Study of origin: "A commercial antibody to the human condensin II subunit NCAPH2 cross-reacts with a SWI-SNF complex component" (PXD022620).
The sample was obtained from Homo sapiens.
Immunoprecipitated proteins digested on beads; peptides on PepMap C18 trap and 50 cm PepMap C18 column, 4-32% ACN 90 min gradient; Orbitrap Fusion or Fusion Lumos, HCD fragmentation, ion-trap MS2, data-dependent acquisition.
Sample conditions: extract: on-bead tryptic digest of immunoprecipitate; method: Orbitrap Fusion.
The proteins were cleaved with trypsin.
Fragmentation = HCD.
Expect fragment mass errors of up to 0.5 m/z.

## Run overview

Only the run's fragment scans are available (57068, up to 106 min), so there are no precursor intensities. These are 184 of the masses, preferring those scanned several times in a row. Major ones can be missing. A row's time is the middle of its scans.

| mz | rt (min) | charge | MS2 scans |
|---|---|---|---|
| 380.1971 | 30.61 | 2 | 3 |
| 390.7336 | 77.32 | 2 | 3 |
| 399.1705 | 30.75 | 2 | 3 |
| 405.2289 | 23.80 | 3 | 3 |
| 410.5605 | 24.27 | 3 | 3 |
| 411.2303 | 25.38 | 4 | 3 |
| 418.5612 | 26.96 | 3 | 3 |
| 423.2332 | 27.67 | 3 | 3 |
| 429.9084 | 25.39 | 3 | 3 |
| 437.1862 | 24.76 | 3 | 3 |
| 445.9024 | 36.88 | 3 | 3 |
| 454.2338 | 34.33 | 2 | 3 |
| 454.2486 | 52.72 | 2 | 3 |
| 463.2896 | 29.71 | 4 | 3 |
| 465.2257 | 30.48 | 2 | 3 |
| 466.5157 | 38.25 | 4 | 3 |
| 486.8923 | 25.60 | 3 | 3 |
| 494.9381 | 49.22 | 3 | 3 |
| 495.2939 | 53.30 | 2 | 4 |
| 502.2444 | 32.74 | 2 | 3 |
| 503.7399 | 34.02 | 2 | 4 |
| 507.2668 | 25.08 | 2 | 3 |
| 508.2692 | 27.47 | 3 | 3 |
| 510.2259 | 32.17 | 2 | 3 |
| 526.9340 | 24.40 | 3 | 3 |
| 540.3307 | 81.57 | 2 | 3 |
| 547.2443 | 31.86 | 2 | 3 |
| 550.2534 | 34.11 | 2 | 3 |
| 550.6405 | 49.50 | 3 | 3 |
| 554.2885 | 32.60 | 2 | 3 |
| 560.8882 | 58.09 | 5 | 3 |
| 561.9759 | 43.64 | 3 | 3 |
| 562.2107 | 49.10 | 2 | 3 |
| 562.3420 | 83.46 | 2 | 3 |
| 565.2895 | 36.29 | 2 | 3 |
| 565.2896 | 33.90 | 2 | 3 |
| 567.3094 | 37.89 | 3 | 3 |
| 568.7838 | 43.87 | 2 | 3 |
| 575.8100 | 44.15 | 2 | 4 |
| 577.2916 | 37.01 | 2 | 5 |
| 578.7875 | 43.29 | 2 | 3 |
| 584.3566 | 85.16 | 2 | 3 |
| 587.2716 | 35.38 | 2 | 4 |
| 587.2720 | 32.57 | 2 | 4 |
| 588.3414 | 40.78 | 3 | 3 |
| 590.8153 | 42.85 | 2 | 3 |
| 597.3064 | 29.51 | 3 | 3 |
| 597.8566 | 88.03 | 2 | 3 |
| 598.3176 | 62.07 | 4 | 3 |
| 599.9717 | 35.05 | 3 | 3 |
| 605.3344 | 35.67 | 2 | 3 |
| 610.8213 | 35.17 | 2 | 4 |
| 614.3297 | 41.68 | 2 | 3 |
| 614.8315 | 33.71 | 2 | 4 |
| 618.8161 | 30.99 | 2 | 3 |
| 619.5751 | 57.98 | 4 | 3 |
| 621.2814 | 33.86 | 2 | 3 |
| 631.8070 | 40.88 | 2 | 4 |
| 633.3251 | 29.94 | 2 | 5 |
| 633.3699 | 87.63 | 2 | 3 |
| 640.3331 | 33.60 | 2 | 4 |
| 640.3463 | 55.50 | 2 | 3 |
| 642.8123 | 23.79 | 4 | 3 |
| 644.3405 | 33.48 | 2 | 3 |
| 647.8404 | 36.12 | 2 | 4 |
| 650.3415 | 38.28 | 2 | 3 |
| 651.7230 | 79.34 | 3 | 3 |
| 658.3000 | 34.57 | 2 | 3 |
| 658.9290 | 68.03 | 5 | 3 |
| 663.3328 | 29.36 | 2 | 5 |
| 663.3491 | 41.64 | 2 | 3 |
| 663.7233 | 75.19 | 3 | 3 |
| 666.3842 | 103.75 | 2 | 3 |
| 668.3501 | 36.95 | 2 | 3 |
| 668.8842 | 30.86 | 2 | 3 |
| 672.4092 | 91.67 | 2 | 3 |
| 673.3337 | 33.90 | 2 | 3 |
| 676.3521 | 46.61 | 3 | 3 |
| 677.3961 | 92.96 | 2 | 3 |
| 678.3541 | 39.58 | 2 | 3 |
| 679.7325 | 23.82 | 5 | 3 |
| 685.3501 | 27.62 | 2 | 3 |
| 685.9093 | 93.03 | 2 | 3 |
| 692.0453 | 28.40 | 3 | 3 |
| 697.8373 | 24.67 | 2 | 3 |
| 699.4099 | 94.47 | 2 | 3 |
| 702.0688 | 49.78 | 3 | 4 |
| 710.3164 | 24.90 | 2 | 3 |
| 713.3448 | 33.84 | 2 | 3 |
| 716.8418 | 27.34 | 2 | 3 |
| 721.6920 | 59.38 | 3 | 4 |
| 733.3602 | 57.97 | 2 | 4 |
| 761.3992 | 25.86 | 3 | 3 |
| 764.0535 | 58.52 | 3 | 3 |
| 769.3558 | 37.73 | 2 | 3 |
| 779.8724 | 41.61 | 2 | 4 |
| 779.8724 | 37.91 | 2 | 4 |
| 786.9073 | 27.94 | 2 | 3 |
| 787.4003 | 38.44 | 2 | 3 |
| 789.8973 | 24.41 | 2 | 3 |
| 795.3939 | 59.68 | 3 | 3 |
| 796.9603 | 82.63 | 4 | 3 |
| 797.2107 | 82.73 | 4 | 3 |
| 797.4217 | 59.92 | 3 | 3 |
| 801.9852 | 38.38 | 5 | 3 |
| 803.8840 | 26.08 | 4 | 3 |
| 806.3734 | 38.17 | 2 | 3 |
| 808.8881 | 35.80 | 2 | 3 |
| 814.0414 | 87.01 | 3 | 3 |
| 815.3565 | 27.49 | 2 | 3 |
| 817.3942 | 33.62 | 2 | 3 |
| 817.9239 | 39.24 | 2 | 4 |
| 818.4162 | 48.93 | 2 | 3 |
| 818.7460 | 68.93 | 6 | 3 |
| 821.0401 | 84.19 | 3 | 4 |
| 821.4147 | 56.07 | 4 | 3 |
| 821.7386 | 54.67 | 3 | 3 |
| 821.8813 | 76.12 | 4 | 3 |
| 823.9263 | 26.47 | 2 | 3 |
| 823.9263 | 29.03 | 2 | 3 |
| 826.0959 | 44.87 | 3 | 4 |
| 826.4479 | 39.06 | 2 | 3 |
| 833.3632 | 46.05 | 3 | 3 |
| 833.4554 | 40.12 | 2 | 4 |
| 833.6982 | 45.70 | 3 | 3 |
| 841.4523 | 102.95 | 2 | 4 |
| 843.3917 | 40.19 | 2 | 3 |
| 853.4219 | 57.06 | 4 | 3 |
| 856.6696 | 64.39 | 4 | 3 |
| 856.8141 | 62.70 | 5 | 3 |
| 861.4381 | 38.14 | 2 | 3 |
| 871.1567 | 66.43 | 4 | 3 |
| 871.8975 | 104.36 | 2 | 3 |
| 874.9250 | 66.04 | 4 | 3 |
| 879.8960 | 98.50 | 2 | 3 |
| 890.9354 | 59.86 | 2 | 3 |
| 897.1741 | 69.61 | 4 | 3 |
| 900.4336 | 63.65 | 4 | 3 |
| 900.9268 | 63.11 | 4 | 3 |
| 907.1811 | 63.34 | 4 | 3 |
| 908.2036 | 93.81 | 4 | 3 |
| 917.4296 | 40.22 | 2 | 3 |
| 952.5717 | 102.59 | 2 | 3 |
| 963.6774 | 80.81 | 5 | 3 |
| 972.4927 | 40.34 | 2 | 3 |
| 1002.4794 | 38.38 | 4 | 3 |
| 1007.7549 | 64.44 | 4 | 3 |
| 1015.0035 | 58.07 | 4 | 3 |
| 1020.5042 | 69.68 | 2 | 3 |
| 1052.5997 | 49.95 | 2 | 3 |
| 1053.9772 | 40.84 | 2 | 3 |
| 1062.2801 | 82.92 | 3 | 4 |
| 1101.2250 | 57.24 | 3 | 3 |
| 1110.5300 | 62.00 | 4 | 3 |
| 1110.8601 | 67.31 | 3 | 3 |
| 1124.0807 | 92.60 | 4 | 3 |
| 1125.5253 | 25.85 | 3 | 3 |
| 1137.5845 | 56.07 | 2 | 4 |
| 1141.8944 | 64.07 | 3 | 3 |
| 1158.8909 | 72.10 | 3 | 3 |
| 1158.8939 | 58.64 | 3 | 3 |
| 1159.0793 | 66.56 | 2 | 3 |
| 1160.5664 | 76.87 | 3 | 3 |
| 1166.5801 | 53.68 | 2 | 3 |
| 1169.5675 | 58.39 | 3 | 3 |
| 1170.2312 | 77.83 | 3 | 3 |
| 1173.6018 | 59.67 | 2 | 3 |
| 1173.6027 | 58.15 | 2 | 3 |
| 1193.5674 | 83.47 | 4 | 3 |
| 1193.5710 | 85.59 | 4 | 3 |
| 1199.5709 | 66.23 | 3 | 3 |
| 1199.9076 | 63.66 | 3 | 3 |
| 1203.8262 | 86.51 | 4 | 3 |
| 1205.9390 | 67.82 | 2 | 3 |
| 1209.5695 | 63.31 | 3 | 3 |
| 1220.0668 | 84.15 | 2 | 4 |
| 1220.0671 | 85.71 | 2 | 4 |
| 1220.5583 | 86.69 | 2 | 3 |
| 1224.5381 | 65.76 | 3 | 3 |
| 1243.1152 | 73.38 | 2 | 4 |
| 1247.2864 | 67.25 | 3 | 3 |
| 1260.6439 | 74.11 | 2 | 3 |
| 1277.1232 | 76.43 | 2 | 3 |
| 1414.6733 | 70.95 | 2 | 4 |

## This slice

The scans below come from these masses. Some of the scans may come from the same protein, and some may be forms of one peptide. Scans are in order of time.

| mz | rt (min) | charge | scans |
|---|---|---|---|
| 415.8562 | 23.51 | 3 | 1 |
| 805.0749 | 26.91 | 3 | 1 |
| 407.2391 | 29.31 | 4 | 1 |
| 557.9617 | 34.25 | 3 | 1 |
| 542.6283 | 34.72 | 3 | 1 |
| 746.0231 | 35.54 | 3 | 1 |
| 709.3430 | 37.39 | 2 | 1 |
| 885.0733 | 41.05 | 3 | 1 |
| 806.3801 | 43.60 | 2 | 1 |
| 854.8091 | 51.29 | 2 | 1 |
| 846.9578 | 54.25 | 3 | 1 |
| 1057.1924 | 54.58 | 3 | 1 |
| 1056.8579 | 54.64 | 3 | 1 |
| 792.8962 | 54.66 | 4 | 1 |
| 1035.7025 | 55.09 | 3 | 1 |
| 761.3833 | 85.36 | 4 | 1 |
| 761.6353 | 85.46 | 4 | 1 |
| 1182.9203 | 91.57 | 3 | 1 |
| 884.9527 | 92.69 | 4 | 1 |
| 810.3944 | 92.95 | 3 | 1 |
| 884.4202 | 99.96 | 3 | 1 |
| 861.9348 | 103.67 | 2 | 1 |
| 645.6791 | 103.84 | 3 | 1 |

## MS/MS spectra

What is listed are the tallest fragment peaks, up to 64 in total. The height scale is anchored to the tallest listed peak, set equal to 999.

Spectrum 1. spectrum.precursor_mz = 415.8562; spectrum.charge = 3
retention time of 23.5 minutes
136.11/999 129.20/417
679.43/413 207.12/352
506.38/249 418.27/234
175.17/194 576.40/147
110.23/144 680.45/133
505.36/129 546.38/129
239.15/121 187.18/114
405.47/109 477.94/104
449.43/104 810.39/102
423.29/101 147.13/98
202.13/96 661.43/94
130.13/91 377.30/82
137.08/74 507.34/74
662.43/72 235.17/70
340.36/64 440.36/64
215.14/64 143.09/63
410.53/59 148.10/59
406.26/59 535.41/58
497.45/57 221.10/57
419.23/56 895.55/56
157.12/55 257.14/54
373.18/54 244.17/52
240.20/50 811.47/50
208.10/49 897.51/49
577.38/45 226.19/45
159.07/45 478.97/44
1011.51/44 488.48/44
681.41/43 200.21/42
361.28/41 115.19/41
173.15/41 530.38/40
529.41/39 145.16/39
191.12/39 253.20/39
Plausible peptides:
1. AYGGSMCAKCVR | 0.90
From: Large ribosomal subunit protein eL34 (RPL34, P49207)
Fragment ions: 136.11: Imm-Y, 157.12: y1-H2O, 175.17: y1, 207.12: a2, 235.17: b2, 253.20: y4++, 340.36: y6++, 377.30: y3, 418.27: b5-H2O, 419.23: b5-H2O iso1, 449.43: y8++, 477.94: y9++ or b10-H2O++, 505.36: y4, 506.38: y10++, 576.40: y5, 577.38: y5 iso1, 679.43: y6, 680.45: y6 iso1, 810.39: y7, 811.47: y7 iso1, 897.51: y8, 1011.51: y10

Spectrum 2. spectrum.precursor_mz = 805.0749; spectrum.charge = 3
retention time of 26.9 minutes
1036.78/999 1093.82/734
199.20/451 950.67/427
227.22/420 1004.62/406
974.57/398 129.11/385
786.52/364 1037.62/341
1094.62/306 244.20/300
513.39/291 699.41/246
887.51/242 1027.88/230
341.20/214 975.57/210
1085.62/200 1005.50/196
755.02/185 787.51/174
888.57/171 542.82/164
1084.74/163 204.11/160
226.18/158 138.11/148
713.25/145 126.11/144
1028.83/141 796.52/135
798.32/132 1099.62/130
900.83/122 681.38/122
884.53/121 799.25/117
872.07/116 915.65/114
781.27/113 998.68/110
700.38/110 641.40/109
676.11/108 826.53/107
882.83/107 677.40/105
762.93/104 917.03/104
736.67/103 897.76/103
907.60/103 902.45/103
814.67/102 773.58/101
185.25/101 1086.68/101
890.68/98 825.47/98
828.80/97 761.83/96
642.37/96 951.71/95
Plausible peptides:
1. LLNPSRPQSTESQSTSGEPATPK isolated at M+1 | 0.99
From: MSL complex subunit 3B (MSL3B, P0C860)
Fragment ions: 129.11: y1-H2O, 199.20: a2, 226.18: y2-H2O, 227.22: b2, 244.20: y2, 341.20: b3 or b6++, 513.39: y5, 642.37: y6, 681.38: b6 or y7-H2O, 699.41: y7, 700.38: y7 iso1, 786.52: y8, 787.51: y8 iso1, 887.51: y9, 950.67: b18++, 974.57: y10, 1036.78: y20++, 1093.82: y21++

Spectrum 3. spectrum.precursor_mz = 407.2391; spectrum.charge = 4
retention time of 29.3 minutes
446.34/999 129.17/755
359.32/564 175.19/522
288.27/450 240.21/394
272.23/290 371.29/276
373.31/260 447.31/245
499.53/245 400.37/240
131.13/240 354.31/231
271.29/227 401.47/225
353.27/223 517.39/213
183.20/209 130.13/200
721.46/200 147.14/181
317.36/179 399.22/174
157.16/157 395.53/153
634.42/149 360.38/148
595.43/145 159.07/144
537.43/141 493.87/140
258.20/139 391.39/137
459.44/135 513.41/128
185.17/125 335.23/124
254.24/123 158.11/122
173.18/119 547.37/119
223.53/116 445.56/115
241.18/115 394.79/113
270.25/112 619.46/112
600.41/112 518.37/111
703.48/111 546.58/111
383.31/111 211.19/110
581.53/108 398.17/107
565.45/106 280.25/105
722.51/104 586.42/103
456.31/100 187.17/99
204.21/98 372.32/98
Plausible peptides:
1. EKLPRPLTSSASAIR | 0.99
From: PHD finger protein 14 (PHF14, O94880)
Fragment ions: 157.16: y1-H2O, 175.19: y1, 240.21: b2-H2O, 258.20: b2, 270.25: y2-H2O, 288.27: y2, 353.27: b3-H2O, 354.31: b3-NH3, 359.32: y3, 360.38: y3 iso1, 371.29: b3, 372.32: b3 iso1, 446.34: y4, 447.31: y4 iso1, 517.39: y5, 586.42: y6-H2O, 634.42: b12++, 703.48: b6-H2O, 721.46: b6, 722.51: b6 iso1

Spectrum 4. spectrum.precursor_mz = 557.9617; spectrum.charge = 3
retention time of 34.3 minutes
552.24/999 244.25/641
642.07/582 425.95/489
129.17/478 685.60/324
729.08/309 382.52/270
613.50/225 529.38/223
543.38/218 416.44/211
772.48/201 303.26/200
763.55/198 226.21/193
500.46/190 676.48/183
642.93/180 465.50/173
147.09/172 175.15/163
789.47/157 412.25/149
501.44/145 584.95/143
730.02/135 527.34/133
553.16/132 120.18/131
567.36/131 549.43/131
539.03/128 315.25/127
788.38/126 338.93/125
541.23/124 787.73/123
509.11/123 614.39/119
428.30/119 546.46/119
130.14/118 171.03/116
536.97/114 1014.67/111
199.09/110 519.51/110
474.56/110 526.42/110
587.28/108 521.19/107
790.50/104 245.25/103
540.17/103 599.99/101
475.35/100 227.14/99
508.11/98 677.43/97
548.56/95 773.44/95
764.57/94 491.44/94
Plausible peptides:
1. QSSSGGGPPKDFVLAPK | 0.99
From: Zinc finger and BTB domain-containing protein 3 (ZBTB3, Q9H5J0)
Fragment ions: 120.18: Imm-F, 129.17: y1-H2O, 147.09: y1, 199.09: b2-NH3, 226.21: y2-H2O, 244.25: y2, 303.26: b3, 315.25: y3, 428.30: y4, 508.11: y9++, 527.34: y5, 552.24: prec-H2O+++, 584.95: y11++, 613.50: y12++, 642.07: y13++, 685.60: y14++, 729.08: y15++, 763.55: b16++ or y16-H2O++, 772.48: y16++ or y7-NH3, 789.47: y7, 790.50: y7 iso1, 1014.67: y9

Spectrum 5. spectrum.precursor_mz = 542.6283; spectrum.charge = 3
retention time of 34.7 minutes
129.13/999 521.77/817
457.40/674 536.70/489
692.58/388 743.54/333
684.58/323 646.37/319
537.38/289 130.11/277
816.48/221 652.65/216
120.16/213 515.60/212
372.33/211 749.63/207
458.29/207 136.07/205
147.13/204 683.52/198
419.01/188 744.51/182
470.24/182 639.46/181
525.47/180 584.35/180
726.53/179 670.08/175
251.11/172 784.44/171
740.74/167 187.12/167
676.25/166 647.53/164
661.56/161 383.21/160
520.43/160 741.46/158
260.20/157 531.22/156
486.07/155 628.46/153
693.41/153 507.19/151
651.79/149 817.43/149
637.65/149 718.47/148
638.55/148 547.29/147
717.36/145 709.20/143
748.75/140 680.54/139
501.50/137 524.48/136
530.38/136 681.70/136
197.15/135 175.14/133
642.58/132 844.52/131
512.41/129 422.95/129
Plausible peptides:
1. KITDGLHALQEASNK isolated at M+1 | 0.75
From: Structural maintenance of chromosomes protein 2 (SMC2, O95347), if the peptide is right
Fragment ions: 129.13: y1-H2O, 147.13: y1, 383.21: b7++, 419.01: b8++ or y4, 536.70: prec-H2O+++, 584.35: y11++, 628.46: b6, 639.46: b12++, 676.25: y6, 692.58: y13++

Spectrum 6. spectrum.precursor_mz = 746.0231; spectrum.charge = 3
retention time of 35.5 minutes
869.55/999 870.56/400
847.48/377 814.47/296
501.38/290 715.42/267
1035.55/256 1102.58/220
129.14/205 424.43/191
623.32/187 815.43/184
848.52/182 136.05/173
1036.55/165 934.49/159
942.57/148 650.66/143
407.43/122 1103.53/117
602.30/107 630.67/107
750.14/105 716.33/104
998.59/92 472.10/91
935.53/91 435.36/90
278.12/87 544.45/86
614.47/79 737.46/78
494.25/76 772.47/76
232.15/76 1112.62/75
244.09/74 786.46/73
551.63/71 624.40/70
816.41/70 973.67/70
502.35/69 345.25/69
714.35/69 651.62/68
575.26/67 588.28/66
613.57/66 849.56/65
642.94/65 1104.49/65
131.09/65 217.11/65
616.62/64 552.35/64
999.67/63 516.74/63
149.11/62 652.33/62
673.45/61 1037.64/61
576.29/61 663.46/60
Plausible peptides:
1. RQDSDLVQCGVTSPSSAEATGK | 0.90
From: Chromobox protein homolog 8 (CBX8, Q9HC52)
Fragment ions: 129.14: a1 or y1-H2O, 424.43: y9++, 472.10: b8++, 602.30: b5, 642.94: b12-H2O++, 663.46: y7, 715.42: b6, 716.33: b6 iso1, 786.46: a7, 814.47: b7, 815.43: b7 iso1, 847.48: y9, 848.52: y9 iso1, 934.49: y10, 935.53: y10 iso1, 942.57: b8, 1035.55: y11, 1036.55: y11 iso1, 1102.58: b10, 1103.53: b10 iso1

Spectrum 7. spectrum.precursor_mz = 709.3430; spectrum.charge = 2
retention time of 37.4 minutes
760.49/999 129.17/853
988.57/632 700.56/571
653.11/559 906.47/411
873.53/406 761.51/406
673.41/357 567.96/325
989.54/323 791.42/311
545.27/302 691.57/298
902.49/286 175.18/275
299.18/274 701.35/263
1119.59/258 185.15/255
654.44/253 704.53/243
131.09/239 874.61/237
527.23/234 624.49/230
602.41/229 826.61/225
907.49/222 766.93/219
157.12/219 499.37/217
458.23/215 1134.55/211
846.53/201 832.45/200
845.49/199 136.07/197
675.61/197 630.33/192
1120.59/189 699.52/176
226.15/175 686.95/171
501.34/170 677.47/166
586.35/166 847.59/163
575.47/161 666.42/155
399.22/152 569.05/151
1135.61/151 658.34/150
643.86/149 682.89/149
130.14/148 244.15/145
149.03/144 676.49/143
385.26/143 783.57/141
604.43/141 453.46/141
Plausible peptides:
1. SPNMDISSSPNIR | 0.99
From: Bromodomain and WD repeat-containing protein 3 (BRWD3, Q6RI45)
Fragment ions: 157.12: a2 or y1-H2O, 175.18: y1, 185.15: b2, 299.18: b3, 385.26: y3-NH3, 499.37: y4, 527.23: b5-H2O, 545.27: b5, 586.35: y5, 630.33: a6, 658.34: b6, 673.41: y6, 700.56: prec-H2O++, 760.49: y7, 761.51: y7 iso1, 832.45: b8, 873.53: y8, 874.61: y8 iso1, 902.49: b9-NH3, 988.57: y9, 989.54: y9 iso1, 1119.59: y10, 1120.59: y10 iso1

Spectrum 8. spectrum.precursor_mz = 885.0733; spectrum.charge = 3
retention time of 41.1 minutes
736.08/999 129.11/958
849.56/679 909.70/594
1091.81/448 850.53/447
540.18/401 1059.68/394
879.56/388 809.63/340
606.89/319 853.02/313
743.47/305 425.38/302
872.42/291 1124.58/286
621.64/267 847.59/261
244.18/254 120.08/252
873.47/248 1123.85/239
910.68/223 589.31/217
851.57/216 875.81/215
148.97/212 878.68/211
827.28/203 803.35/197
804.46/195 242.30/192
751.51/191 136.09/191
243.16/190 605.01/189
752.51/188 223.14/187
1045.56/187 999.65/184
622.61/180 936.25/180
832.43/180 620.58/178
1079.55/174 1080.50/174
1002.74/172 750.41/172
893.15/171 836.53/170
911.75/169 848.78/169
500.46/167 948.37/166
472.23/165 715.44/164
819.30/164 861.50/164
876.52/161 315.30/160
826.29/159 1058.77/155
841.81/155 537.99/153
Plausible peptides:
1. GGQYENFRVQYTETEPYHNYR isolated at M+2 | 0.90
From: Zinc finger CCCH domain-containing protein 18 (ZC3H18, Q86VM9)
Fragment ions: 120.08: Imm-F, 136.09: Imm-Y, 425.38: y6++, 540.18: y8++, 589.31: y4, 605.01: y9++, 832.43: y6-NH3, 849.56: y6, 878.68: prec-H2O+++, 1079.55: y8, 1123.85: y17++

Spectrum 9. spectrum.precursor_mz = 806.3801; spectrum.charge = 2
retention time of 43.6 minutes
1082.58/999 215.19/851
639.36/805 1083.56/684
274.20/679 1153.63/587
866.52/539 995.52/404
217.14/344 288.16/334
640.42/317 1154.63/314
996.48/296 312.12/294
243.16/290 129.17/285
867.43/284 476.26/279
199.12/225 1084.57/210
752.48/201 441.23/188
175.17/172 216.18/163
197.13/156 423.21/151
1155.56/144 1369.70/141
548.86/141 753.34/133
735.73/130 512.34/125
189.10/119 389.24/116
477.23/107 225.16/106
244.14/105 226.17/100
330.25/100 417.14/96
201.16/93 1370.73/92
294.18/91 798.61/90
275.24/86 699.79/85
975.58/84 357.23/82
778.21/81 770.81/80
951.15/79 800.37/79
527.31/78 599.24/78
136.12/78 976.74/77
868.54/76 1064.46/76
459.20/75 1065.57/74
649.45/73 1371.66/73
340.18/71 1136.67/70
Plausible peptides:
1. EISEASENIYSDVR | 0.99
From: Protein ELYS (AHCTF1, Q8WYP5)
Fragment ions: 136.12: Imm-Y, 175.17: y1, 215.19: a2, 225.16: b2-H2O, 243.16: b2, 274.20: y2, 312.12: b3-H2O, 330.25: b3, 389.24: y3, 441.23: b4-H2O, 476.26: y4, 477.23: y4 iso1, 512.34: b5-H2O, 599.24: b6-H2O, 639.36: y5, 640.42: y5 iso1, 752.48: y6, 866.52: y7, 867.43: y7 iso1, 995.52: y8, 996.48: y8 iso1, 1064.46: y9-H2O, 1082.58: y9, 1083.56: y9 iso1, 1153.63: y10, 1154.63: y10 iso1, 1369.70: y12, 1370.73: y12 iso1

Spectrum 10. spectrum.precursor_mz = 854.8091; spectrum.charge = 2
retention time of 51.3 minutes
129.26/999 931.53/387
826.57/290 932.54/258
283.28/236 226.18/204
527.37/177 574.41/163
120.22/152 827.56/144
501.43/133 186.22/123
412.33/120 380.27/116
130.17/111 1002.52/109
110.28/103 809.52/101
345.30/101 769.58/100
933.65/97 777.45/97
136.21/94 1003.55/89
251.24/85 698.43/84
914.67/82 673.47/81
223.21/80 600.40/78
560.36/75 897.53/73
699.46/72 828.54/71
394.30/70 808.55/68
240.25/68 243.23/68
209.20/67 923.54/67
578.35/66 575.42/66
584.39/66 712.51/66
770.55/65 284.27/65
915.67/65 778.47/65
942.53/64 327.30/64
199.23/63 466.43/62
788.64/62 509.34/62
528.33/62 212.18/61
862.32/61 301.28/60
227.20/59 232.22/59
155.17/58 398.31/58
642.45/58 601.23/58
Plausible peptides: no reliable match

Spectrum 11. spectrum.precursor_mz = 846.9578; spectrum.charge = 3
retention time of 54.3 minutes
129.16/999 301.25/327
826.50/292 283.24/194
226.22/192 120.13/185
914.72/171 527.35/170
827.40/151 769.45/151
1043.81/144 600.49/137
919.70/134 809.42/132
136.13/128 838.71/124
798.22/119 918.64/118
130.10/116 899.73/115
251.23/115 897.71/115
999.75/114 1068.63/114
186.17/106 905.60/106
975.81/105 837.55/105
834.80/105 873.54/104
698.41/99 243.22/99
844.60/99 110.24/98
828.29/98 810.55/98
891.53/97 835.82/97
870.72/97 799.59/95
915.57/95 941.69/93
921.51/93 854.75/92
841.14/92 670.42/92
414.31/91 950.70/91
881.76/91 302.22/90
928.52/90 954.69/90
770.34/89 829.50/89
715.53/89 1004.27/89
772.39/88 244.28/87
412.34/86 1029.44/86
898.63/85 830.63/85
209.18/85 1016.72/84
Plausible peptides: no reliable match

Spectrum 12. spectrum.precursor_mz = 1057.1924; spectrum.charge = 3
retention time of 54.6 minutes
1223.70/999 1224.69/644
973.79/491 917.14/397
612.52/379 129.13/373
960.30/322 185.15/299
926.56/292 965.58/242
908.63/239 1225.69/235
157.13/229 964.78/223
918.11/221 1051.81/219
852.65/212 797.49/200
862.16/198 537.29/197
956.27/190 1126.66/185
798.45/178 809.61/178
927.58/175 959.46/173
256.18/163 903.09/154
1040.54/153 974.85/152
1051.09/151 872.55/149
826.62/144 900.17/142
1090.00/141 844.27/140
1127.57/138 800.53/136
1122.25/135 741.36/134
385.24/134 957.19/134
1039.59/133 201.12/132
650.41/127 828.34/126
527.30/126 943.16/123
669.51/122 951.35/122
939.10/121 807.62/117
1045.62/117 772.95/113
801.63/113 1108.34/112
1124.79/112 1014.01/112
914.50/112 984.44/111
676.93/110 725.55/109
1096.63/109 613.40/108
Plausible peptides:
1. ALAEADSTKKEEETNSQLPSLEFLSSTSR isolated at M+1 | 0.90
From: Zinc finger and BTB domain-containing protein 3 (ZBTB3, Q9H5J0)
Fragment ions: 157.13: y1-H2O or a2, 185.15: b2, 256.18: b3, 385.24: b4, 537.29: y5, 612.52: y11++, 650.41: y6, 741.36: b8-H2O, 797.49: y7, 800.53: b15-H2O++, 809.61: b15++, 917.14: b17++, 926.56: y8, 927.58: y8 iso1, 973.79: b18++, 1039.59: y9, 1051.09: prec-H2O+++, 1122.25: b21++, 1126.66: y10, 1127.57: y10 iso1, 1223.70: y11, 1224.69: y11 iso1

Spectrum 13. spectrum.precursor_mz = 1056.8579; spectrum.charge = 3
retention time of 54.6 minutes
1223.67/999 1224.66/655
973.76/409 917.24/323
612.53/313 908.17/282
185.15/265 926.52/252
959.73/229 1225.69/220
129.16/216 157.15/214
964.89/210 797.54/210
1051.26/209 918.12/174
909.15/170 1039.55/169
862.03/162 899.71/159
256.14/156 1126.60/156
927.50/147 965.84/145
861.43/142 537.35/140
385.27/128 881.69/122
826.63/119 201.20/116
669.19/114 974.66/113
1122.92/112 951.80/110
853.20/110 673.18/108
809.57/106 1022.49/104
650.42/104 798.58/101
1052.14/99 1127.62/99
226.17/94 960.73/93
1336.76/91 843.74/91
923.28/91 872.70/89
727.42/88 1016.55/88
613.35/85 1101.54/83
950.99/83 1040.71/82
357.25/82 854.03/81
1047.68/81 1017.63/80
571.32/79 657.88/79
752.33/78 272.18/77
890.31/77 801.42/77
Plausible peptides:
1. ALAEADSTKKEEETNSQLPSLEFLSSTSR | 0.99
From: Zinc finger and BTB domain-containing protein 3 (ZBTB3, Q9H5J0)
Fragment ions: 157.15: a2 or y1-H2O, 185.15: b2, 256.14: b3, 357.25: a4, 385.27: b4, 537.35: y5, 571.32: b6, 612.53: y11++, 650.42: y6, 752.33: b14++, 797.54: y7, 798.58: y7 iso1, 809.57: b15++, 853.20: b16++, 908.17: b17-H2O++, 917.24: b17++, 926.52: y8, 927.50: y8 iso1, 973.76: b18++, 1022.49: y9-NH3 or b19++, 1039.55: y9, 1040.71: y9 iso1, 1126.60: y10, 1223.67: y11, 1224.66: y11 iso1, 1336.76: y12

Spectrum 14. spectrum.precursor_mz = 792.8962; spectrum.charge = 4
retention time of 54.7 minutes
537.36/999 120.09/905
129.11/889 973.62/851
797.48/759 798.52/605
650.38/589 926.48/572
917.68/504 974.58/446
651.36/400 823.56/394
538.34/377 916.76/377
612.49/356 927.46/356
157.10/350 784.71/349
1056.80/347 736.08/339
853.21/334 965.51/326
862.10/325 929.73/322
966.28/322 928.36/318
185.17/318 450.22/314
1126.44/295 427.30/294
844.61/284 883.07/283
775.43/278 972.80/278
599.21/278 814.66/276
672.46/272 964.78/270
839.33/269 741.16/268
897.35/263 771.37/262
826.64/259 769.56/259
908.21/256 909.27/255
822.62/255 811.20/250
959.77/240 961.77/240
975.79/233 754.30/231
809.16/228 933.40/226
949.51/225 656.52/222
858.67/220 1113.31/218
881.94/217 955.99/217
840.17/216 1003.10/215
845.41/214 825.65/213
Same neutral mass as scan 13, at another charge and at about the same time. The peaks in common include that scan's b17++, b18++, y5, y6, y7, y8, y10 and y11++.
Plausible peptides:
1. ALAEADSTKKEEETNSQLPSLEFLSSTSR | 0.90
From: Zinc finger and BTB domain-containing protein 3 (ZBTB3, Q9H5J0)
Fragment ions: 120.09: Imm-F, 157.10: a2 or y1-H2O, 185.17: b2, 450.22: y4, 537.36: y5, 538.34: y5 iso1, 612.49: y11++, 650.38: y6, 797.48: y7, 853.21: b16++, 908.21: b17-H2O++, 916.76: b17++, 926.48: y8, 927.46: y8 iso1, 973.62: b18++, 1113.31: b21-H2O++, 1126.44: y10

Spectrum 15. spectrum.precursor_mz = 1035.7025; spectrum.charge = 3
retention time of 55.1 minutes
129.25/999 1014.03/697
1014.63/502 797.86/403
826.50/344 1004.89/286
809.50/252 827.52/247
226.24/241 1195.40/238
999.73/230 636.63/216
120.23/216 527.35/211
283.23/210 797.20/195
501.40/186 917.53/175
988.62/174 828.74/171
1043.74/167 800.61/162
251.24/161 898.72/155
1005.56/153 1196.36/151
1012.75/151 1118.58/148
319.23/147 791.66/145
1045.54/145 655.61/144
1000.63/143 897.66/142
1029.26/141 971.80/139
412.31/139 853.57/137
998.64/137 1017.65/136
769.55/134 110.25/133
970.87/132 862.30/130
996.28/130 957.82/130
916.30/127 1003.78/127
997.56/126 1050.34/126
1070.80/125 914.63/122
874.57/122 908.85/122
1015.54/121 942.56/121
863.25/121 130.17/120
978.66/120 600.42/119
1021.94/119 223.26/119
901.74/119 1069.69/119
Plausible peptides: none found

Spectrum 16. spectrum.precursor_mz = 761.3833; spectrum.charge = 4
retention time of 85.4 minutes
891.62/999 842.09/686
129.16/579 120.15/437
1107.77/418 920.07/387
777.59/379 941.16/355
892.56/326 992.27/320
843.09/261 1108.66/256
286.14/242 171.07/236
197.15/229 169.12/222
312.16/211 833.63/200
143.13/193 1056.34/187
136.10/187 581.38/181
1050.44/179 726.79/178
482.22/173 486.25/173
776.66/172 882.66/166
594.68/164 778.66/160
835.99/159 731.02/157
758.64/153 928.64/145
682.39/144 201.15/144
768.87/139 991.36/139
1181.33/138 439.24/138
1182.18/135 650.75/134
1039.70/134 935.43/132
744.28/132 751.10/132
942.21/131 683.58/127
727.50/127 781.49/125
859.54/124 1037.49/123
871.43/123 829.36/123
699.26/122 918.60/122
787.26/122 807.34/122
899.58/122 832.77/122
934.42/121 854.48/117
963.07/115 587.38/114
Plausible peptides:
1. VADPVVTFCETVVETSSLKCFAETPNKK | 0.90
From: 116 kDa U5 small nuclear ribonucleoprotein component (EFTUD2, Q15029)
Fragment ions: 120.15: Imm-F, 129.16: y1-H2O, 143.13: a2, 171.07: b2, 286.14: b3, 482.22: b5, 486.25: y4, 581.38: b6, 587.38: y5, 682.39: b7, 777.59: y14++, 787.26: y7, 829.36: b8, 842.09: y15++, 891.62: y16++, 920.07: y25+++, 934.42: y8, 941.16: y17++, 991.36: y18++, 1037.49: y9, 1056.34: y19++, 1107.77: y20++, 1181.33: y21++

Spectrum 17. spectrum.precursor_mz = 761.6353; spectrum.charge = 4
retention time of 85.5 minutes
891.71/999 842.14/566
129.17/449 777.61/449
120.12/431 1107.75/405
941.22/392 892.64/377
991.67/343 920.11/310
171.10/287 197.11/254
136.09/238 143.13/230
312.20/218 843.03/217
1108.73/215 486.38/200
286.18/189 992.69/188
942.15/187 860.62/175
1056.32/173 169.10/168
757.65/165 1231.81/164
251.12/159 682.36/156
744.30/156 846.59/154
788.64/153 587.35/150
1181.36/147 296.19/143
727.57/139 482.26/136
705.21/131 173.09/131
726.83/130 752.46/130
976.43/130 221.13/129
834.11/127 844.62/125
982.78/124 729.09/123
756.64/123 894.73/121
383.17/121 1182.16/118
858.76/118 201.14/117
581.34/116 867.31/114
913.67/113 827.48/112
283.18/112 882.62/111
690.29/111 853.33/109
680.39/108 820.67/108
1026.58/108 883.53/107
Plausible peptides:
1. VADPVVTFCETVVETSSLKCFAETPNKK isolated at M+1 | 0.90
From: 116 kDa U5 small nuclear ribonucleoprotein component (EFTUD2, Q15029)
Fragment ions: 120.12: Imm-F, 129.17: y1-H2O, 143.13: a2, 171.10: b2, 286.18: b3, 383.17: b4, 482.26: b5, 486.38: y4, 581.34: b6, 587.35: y5, 682.36: b7, 777.61: y14++, 842.14: y15++, 891.71: y16++, 920.11: y25+++, 941.22: y17++, 991.67: y18++, 1056.32: y19++, 1107.75: y20++, 1181.36: y21++, 1231.81: y22++

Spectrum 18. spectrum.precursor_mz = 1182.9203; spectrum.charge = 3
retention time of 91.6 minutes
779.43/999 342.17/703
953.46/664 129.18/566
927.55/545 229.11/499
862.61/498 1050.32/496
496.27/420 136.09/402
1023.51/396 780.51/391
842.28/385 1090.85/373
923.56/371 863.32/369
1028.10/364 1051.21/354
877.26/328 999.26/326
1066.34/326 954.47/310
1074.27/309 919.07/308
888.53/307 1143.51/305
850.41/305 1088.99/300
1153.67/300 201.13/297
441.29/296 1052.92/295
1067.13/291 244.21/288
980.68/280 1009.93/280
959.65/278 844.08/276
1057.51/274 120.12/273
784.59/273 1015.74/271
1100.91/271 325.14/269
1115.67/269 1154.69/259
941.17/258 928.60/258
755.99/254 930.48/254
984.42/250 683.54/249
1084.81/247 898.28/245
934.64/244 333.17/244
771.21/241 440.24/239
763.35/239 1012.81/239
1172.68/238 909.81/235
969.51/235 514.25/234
Plausible peptides:
1. DLLVAAEAFSELNHLSPVQGTEASLCAPSVYEGK isolated at M+1 | 0.45
2. DLLVAAEAFSELN[+0.9840]HLSPVQGTEASLCAPSVYEGK | 0.20
3. DLLVAAEAFSELNHLSPVQ[+0.9840]GTEASLCAPSVYEGK | 0.15
From: Protein ELYS (AHCTF1, Q8WYP5)
Fragment ions (best match): 120.12: Imm-F, 129.18: y1-H2O, 136.09: Imm-Y, 201.13: a2, 229.11: b2, 333.17: y3, 342.17: b3, 441.29: b4, 496.27: y4, 755.99: b14++, 763.35: y22+++, 779.43: y7, 780.51: y7 iso1, 844.08: y24+++, 850.41: y8, 930.48: b9, 953.46: y9, 954.47: y9 iso1, 1153.67: y11, 1154.69: y11 iso1

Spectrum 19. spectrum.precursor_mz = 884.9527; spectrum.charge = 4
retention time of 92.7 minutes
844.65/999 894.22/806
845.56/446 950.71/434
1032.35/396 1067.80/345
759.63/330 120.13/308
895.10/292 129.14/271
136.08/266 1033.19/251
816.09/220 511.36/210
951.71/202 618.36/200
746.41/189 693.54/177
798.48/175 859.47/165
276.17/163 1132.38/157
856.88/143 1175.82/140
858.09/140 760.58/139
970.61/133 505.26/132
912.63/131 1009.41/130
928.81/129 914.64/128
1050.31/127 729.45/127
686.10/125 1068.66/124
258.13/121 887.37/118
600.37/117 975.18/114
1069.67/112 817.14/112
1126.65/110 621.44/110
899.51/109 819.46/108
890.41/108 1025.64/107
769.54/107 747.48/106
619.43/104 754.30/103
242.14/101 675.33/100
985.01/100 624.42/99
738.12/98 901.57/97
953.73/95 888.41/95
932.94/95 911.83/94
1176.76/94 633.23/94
Plausible peptides:
1. FQSAAIGALQEASEAYLVGLFEDTNLCAIHAKR | 0.90
From: Histone H3.3 (H3-3A, P84243)
Fragment ions: 120.13: Imm-F, 136.08: Imm-Y, 258.13: b2-H2O, 276.17: b2, 505.26: b5, 511.36: y4, 600.37: b6-H2O, 618.36: b6, 619.43: b6 iso1, 621.44: y11++, 624.42: y5, 675.33: b7, 686.10: y12++, 746.41: b8, 747.48: b8 iso1, 759.63: y13++, 798.48: y7, 816.09: y14++, 819.46: b16++, 844.65: y15++, 859.47: b9, 894.22: y16++, 950.71: y17++, 1025.64: y9, 1032.35: y18++, 1067.80: y19++, 1126.65: y10, 1132.38: y20++, 1175.82: y21++

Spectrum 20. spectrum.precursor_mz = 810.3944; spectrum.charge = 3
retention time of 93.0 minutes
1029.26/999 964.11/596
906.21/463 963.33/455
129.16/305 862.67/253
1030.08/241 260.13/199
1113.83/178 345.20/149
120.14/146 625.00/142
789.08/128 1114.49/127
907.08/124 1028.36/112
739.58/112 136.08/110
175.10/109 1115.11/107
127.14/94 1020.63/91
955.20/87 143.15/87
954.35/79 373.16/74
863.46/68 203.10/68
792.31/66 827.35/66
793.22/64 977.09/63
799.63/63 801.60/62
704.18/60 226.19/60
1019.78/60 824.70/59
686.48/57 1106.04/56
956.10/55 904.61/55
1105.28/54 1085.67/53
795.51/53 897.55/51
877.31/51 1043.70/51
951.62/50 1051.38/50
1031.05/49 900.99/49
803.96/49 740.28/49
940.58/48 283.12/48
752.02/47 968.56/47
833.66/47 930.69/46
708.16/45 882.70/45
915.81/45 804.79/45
Plausible peptides:
1. AMGIMN[Deamidated]SFVNDIFERIAGEASR | 0.70
2. AMGIMNSFVN[Deamidated]DIFERIAGEASR | 0.15
The peaks do not settle the modification site.
From: Histone H2B type 1-D (H2BC5, P58876) (or a close relative)
Fragment ions (best match): 120.14: Imm-F, 175.10: y1, 203.10: b2, 260.13: b3, 345.20: a4, 373.16: b4, 625.00: y11++, 739.58: y13++, 789.08: y14++, 862.67: y15++, 906.21: y16++, 963.33: y17++, 1029.26: y18++, 1085.67: y19++, 1113.83: y20++

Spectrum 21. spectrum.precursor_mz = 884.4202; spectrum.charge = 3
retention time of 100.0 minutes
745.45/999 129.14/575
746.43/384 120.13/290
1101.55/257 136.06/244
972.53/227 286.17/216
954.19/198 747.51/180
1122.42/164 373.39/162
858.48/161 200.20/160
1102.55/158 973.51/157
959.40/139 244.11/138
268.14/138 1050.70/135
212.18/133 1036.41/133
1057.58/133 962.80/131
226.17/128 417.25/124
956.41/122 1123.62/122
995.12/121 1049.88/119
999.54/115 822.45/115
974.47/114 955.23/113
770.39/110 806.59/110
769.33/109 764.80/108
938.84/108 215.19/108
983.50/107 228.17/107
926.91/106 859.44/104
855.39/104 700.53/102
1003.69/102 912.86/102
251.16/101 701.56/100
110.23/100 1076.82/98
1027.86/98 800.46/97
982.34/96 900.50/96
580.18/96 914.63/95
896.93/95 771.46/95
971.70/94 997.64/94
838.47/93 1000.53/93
Plausible peptides:
1. [+42.0106]-ATAMYLEHYLDSIENLPCELQR | 0.90
From: Inhibitor of growth protein 5 (ING5, Q8WYH8)
Fragment ions: 110.23: Imm-H, 136.06: Imm-Y, 215.19: b2, 268.14: b3-H2O, 286.17: b3, 373.39: y6++, 417.25: b4, 580.18: b5, 745.45: y6, 746.43: y6 iso1, 822.45: b7, 858.48: y7, 859.44: y7 iso1, 954.19: b16++, 959.40: b8, 972.53: y8, 973.51: y8 iso1, 1101.55: y9, 1102.55: y9 iso1, 1122.42: b9

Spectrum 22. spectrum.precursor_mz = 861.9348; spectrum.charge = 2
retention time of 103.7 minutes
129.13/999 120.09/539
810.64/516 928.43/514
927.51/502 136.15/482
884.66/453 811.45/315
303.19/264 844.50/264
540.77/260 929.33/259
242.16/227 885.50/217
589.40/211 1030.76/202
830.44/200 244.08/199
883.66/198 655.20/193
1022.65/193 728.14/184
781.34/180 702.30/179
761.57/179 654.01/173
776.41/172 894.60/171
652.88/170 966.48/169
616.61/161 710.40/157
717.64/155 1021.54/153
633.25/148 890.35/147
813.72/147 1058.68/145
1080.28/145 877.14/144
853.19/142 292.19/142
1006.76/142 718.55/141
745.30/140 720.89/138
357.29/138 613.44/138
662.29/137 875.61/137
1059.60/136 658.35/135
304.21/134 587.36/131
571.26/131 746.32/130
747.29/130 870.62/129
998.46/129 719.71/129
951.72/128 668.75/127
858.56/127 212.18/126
Plausible peptides: unknown

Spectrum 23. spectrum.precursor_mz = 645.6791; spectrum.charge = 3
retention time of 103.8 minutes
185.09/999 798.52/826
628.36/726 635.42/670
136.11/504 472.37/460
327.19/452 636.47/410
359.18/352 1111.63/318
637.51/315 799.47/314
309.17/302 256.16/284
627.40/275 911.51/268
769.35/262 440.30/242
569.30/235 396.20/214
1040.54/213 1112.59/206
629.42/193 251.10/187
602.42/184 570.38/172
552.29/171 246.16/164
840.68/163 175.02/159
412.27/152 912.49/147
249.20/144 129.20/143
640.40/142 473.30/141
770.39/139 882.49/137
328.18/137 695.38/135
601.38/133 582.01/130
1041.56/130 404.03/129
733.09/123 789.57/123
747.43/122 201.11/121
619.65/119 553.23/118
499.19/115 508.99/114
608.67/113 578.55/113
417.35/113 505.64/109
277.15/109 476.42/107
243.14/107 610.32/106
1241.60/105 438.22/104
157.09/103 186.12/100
Plausible peptides:
1. [Acetyl]-AAAPTQIEAELYYLIAR | 0.99
From: Bromodomain and WD repeat-containing protein 3 (BRWD3, Q6RI45)
Fragment ions: 136.11: Imm-Y, 157.09: a2 or y1-H2O, 175.02: y1, 185.09: b2, 246.16: y2, 256.16: b3, 359.18: y3, 472.37: y4, 473.30: y4 iso1, 569.30: b11++, 635.42: y5, 695.38: b7, 798.52: y6, 799.47: y6 iso1, 840.68: y14++, 911.51: y7, 912.49: y7 iso1, 1040.54: y8, 1041.56: y8 iso1, 1111.63: y9, 1112.59: y9 iso1

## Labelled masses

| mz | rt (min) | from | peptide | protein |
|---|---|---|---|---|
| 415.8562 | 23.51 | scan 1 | AYGGSMCAKCVR | RPL34 |
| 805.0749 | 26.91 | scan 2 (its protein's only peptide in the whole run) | LLNPSRPQSTESQSTSGEPATPK isolated at M+1 | MSL3B (rests on one peptide) |
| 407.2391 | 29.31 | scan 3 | EKLPRPLTSSASAIR | PHF14 |
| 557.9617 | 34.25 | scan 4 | QSSSGGGPPKDFVLAPK | ZBTB3 |
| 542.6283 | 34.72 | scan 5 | KITDGLHALQEASNK isolated at M+1 (uncertain) | SMC2, if the peptide is right |
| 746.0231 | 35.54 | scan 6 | RQDSDLVQCGVTSPSSAEATGK | CBX8 |
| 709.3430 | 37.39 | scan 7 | SPNMDISSSPNIR | BRWD3 |
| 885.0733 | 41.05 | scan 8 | GGQYENFRVQYTETEPYHNYR isolated at M+2 | ZC3H18 |
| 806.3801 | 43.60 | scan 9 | EISEASENIYSDVR | AHCTF1 |
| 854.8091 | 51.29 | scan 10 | unknown | - |
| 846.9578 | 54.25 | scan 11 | unknown | - |
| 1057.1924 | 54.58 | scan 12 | ALAEADSTKKEEETNSQLPSLEFLSSTSR isolated at M+1 | ZBTB3 |
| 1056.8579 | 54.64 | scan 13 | ALAEADSTKKEEETNSQLPSLEFLSSTSR | ZBTB3 |
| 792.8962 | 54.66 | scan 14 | ALAEADSTKKEEETNSQLPSLEFLSSTSR | ZBTB3 |
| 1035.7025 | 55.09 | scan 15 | unknown | - |
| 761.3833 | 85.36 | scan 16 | VADPVVTFCETVVETSSLKCFAETPNKK | EFTUD2 |
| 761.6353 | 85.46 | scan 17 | VADPVVTFCETVVETSSLKCFAETPNKK isolated at M+1 | EFTUD2 |
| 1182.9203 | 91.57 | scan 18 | DLLVAAEAFSELNHLSPVQGTEASLCAPSVYEGK isolated at M+1 (modification uncertain) | AHCTF1 |
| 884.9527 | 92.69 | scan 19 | FQSAAIGALQEASEAYLVGLFEDTNLCAIHAKR | H3-3A |
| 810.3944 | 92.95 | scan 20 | AMGIMN[Deamidated]SFVNDIFERIAGEASR (site uncertain) | H2BC5 (or a close relative) |
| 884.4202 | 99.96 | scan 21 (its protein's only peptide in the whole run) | [+42.0106]-ATAMYLEHYLDSIENLPCELQR | ING5 (rests on one peptide) |
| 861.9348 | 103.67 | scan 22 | unknown | - |
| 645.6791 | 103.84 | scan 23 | [Acetyl]-AAAPTQIEAELYYLIAR | BRWD3 |

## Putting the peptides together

- Scans 4, 12, 13 and 14: 2 peptides of Zinc finger and BTB domain-containing protein 3 (ZBTB3, Q9H5J0). These scans cover residues 173-201 and 555-571 of its 574 residues.
- Scans 7 and 23: 2 peptides of Bromodomain and WD repeat-containing protein 3 (BRWD3, Q6RI45). These scans cover residues 2-18 and 685-697 of its 1802 residues.
- Scans 9 and 18: 2 peptides of Protein ELYS (AHCTF1, Q8WYP5). These scans cover residues 1387-1420 and 1781-1794 of its 2266 residues.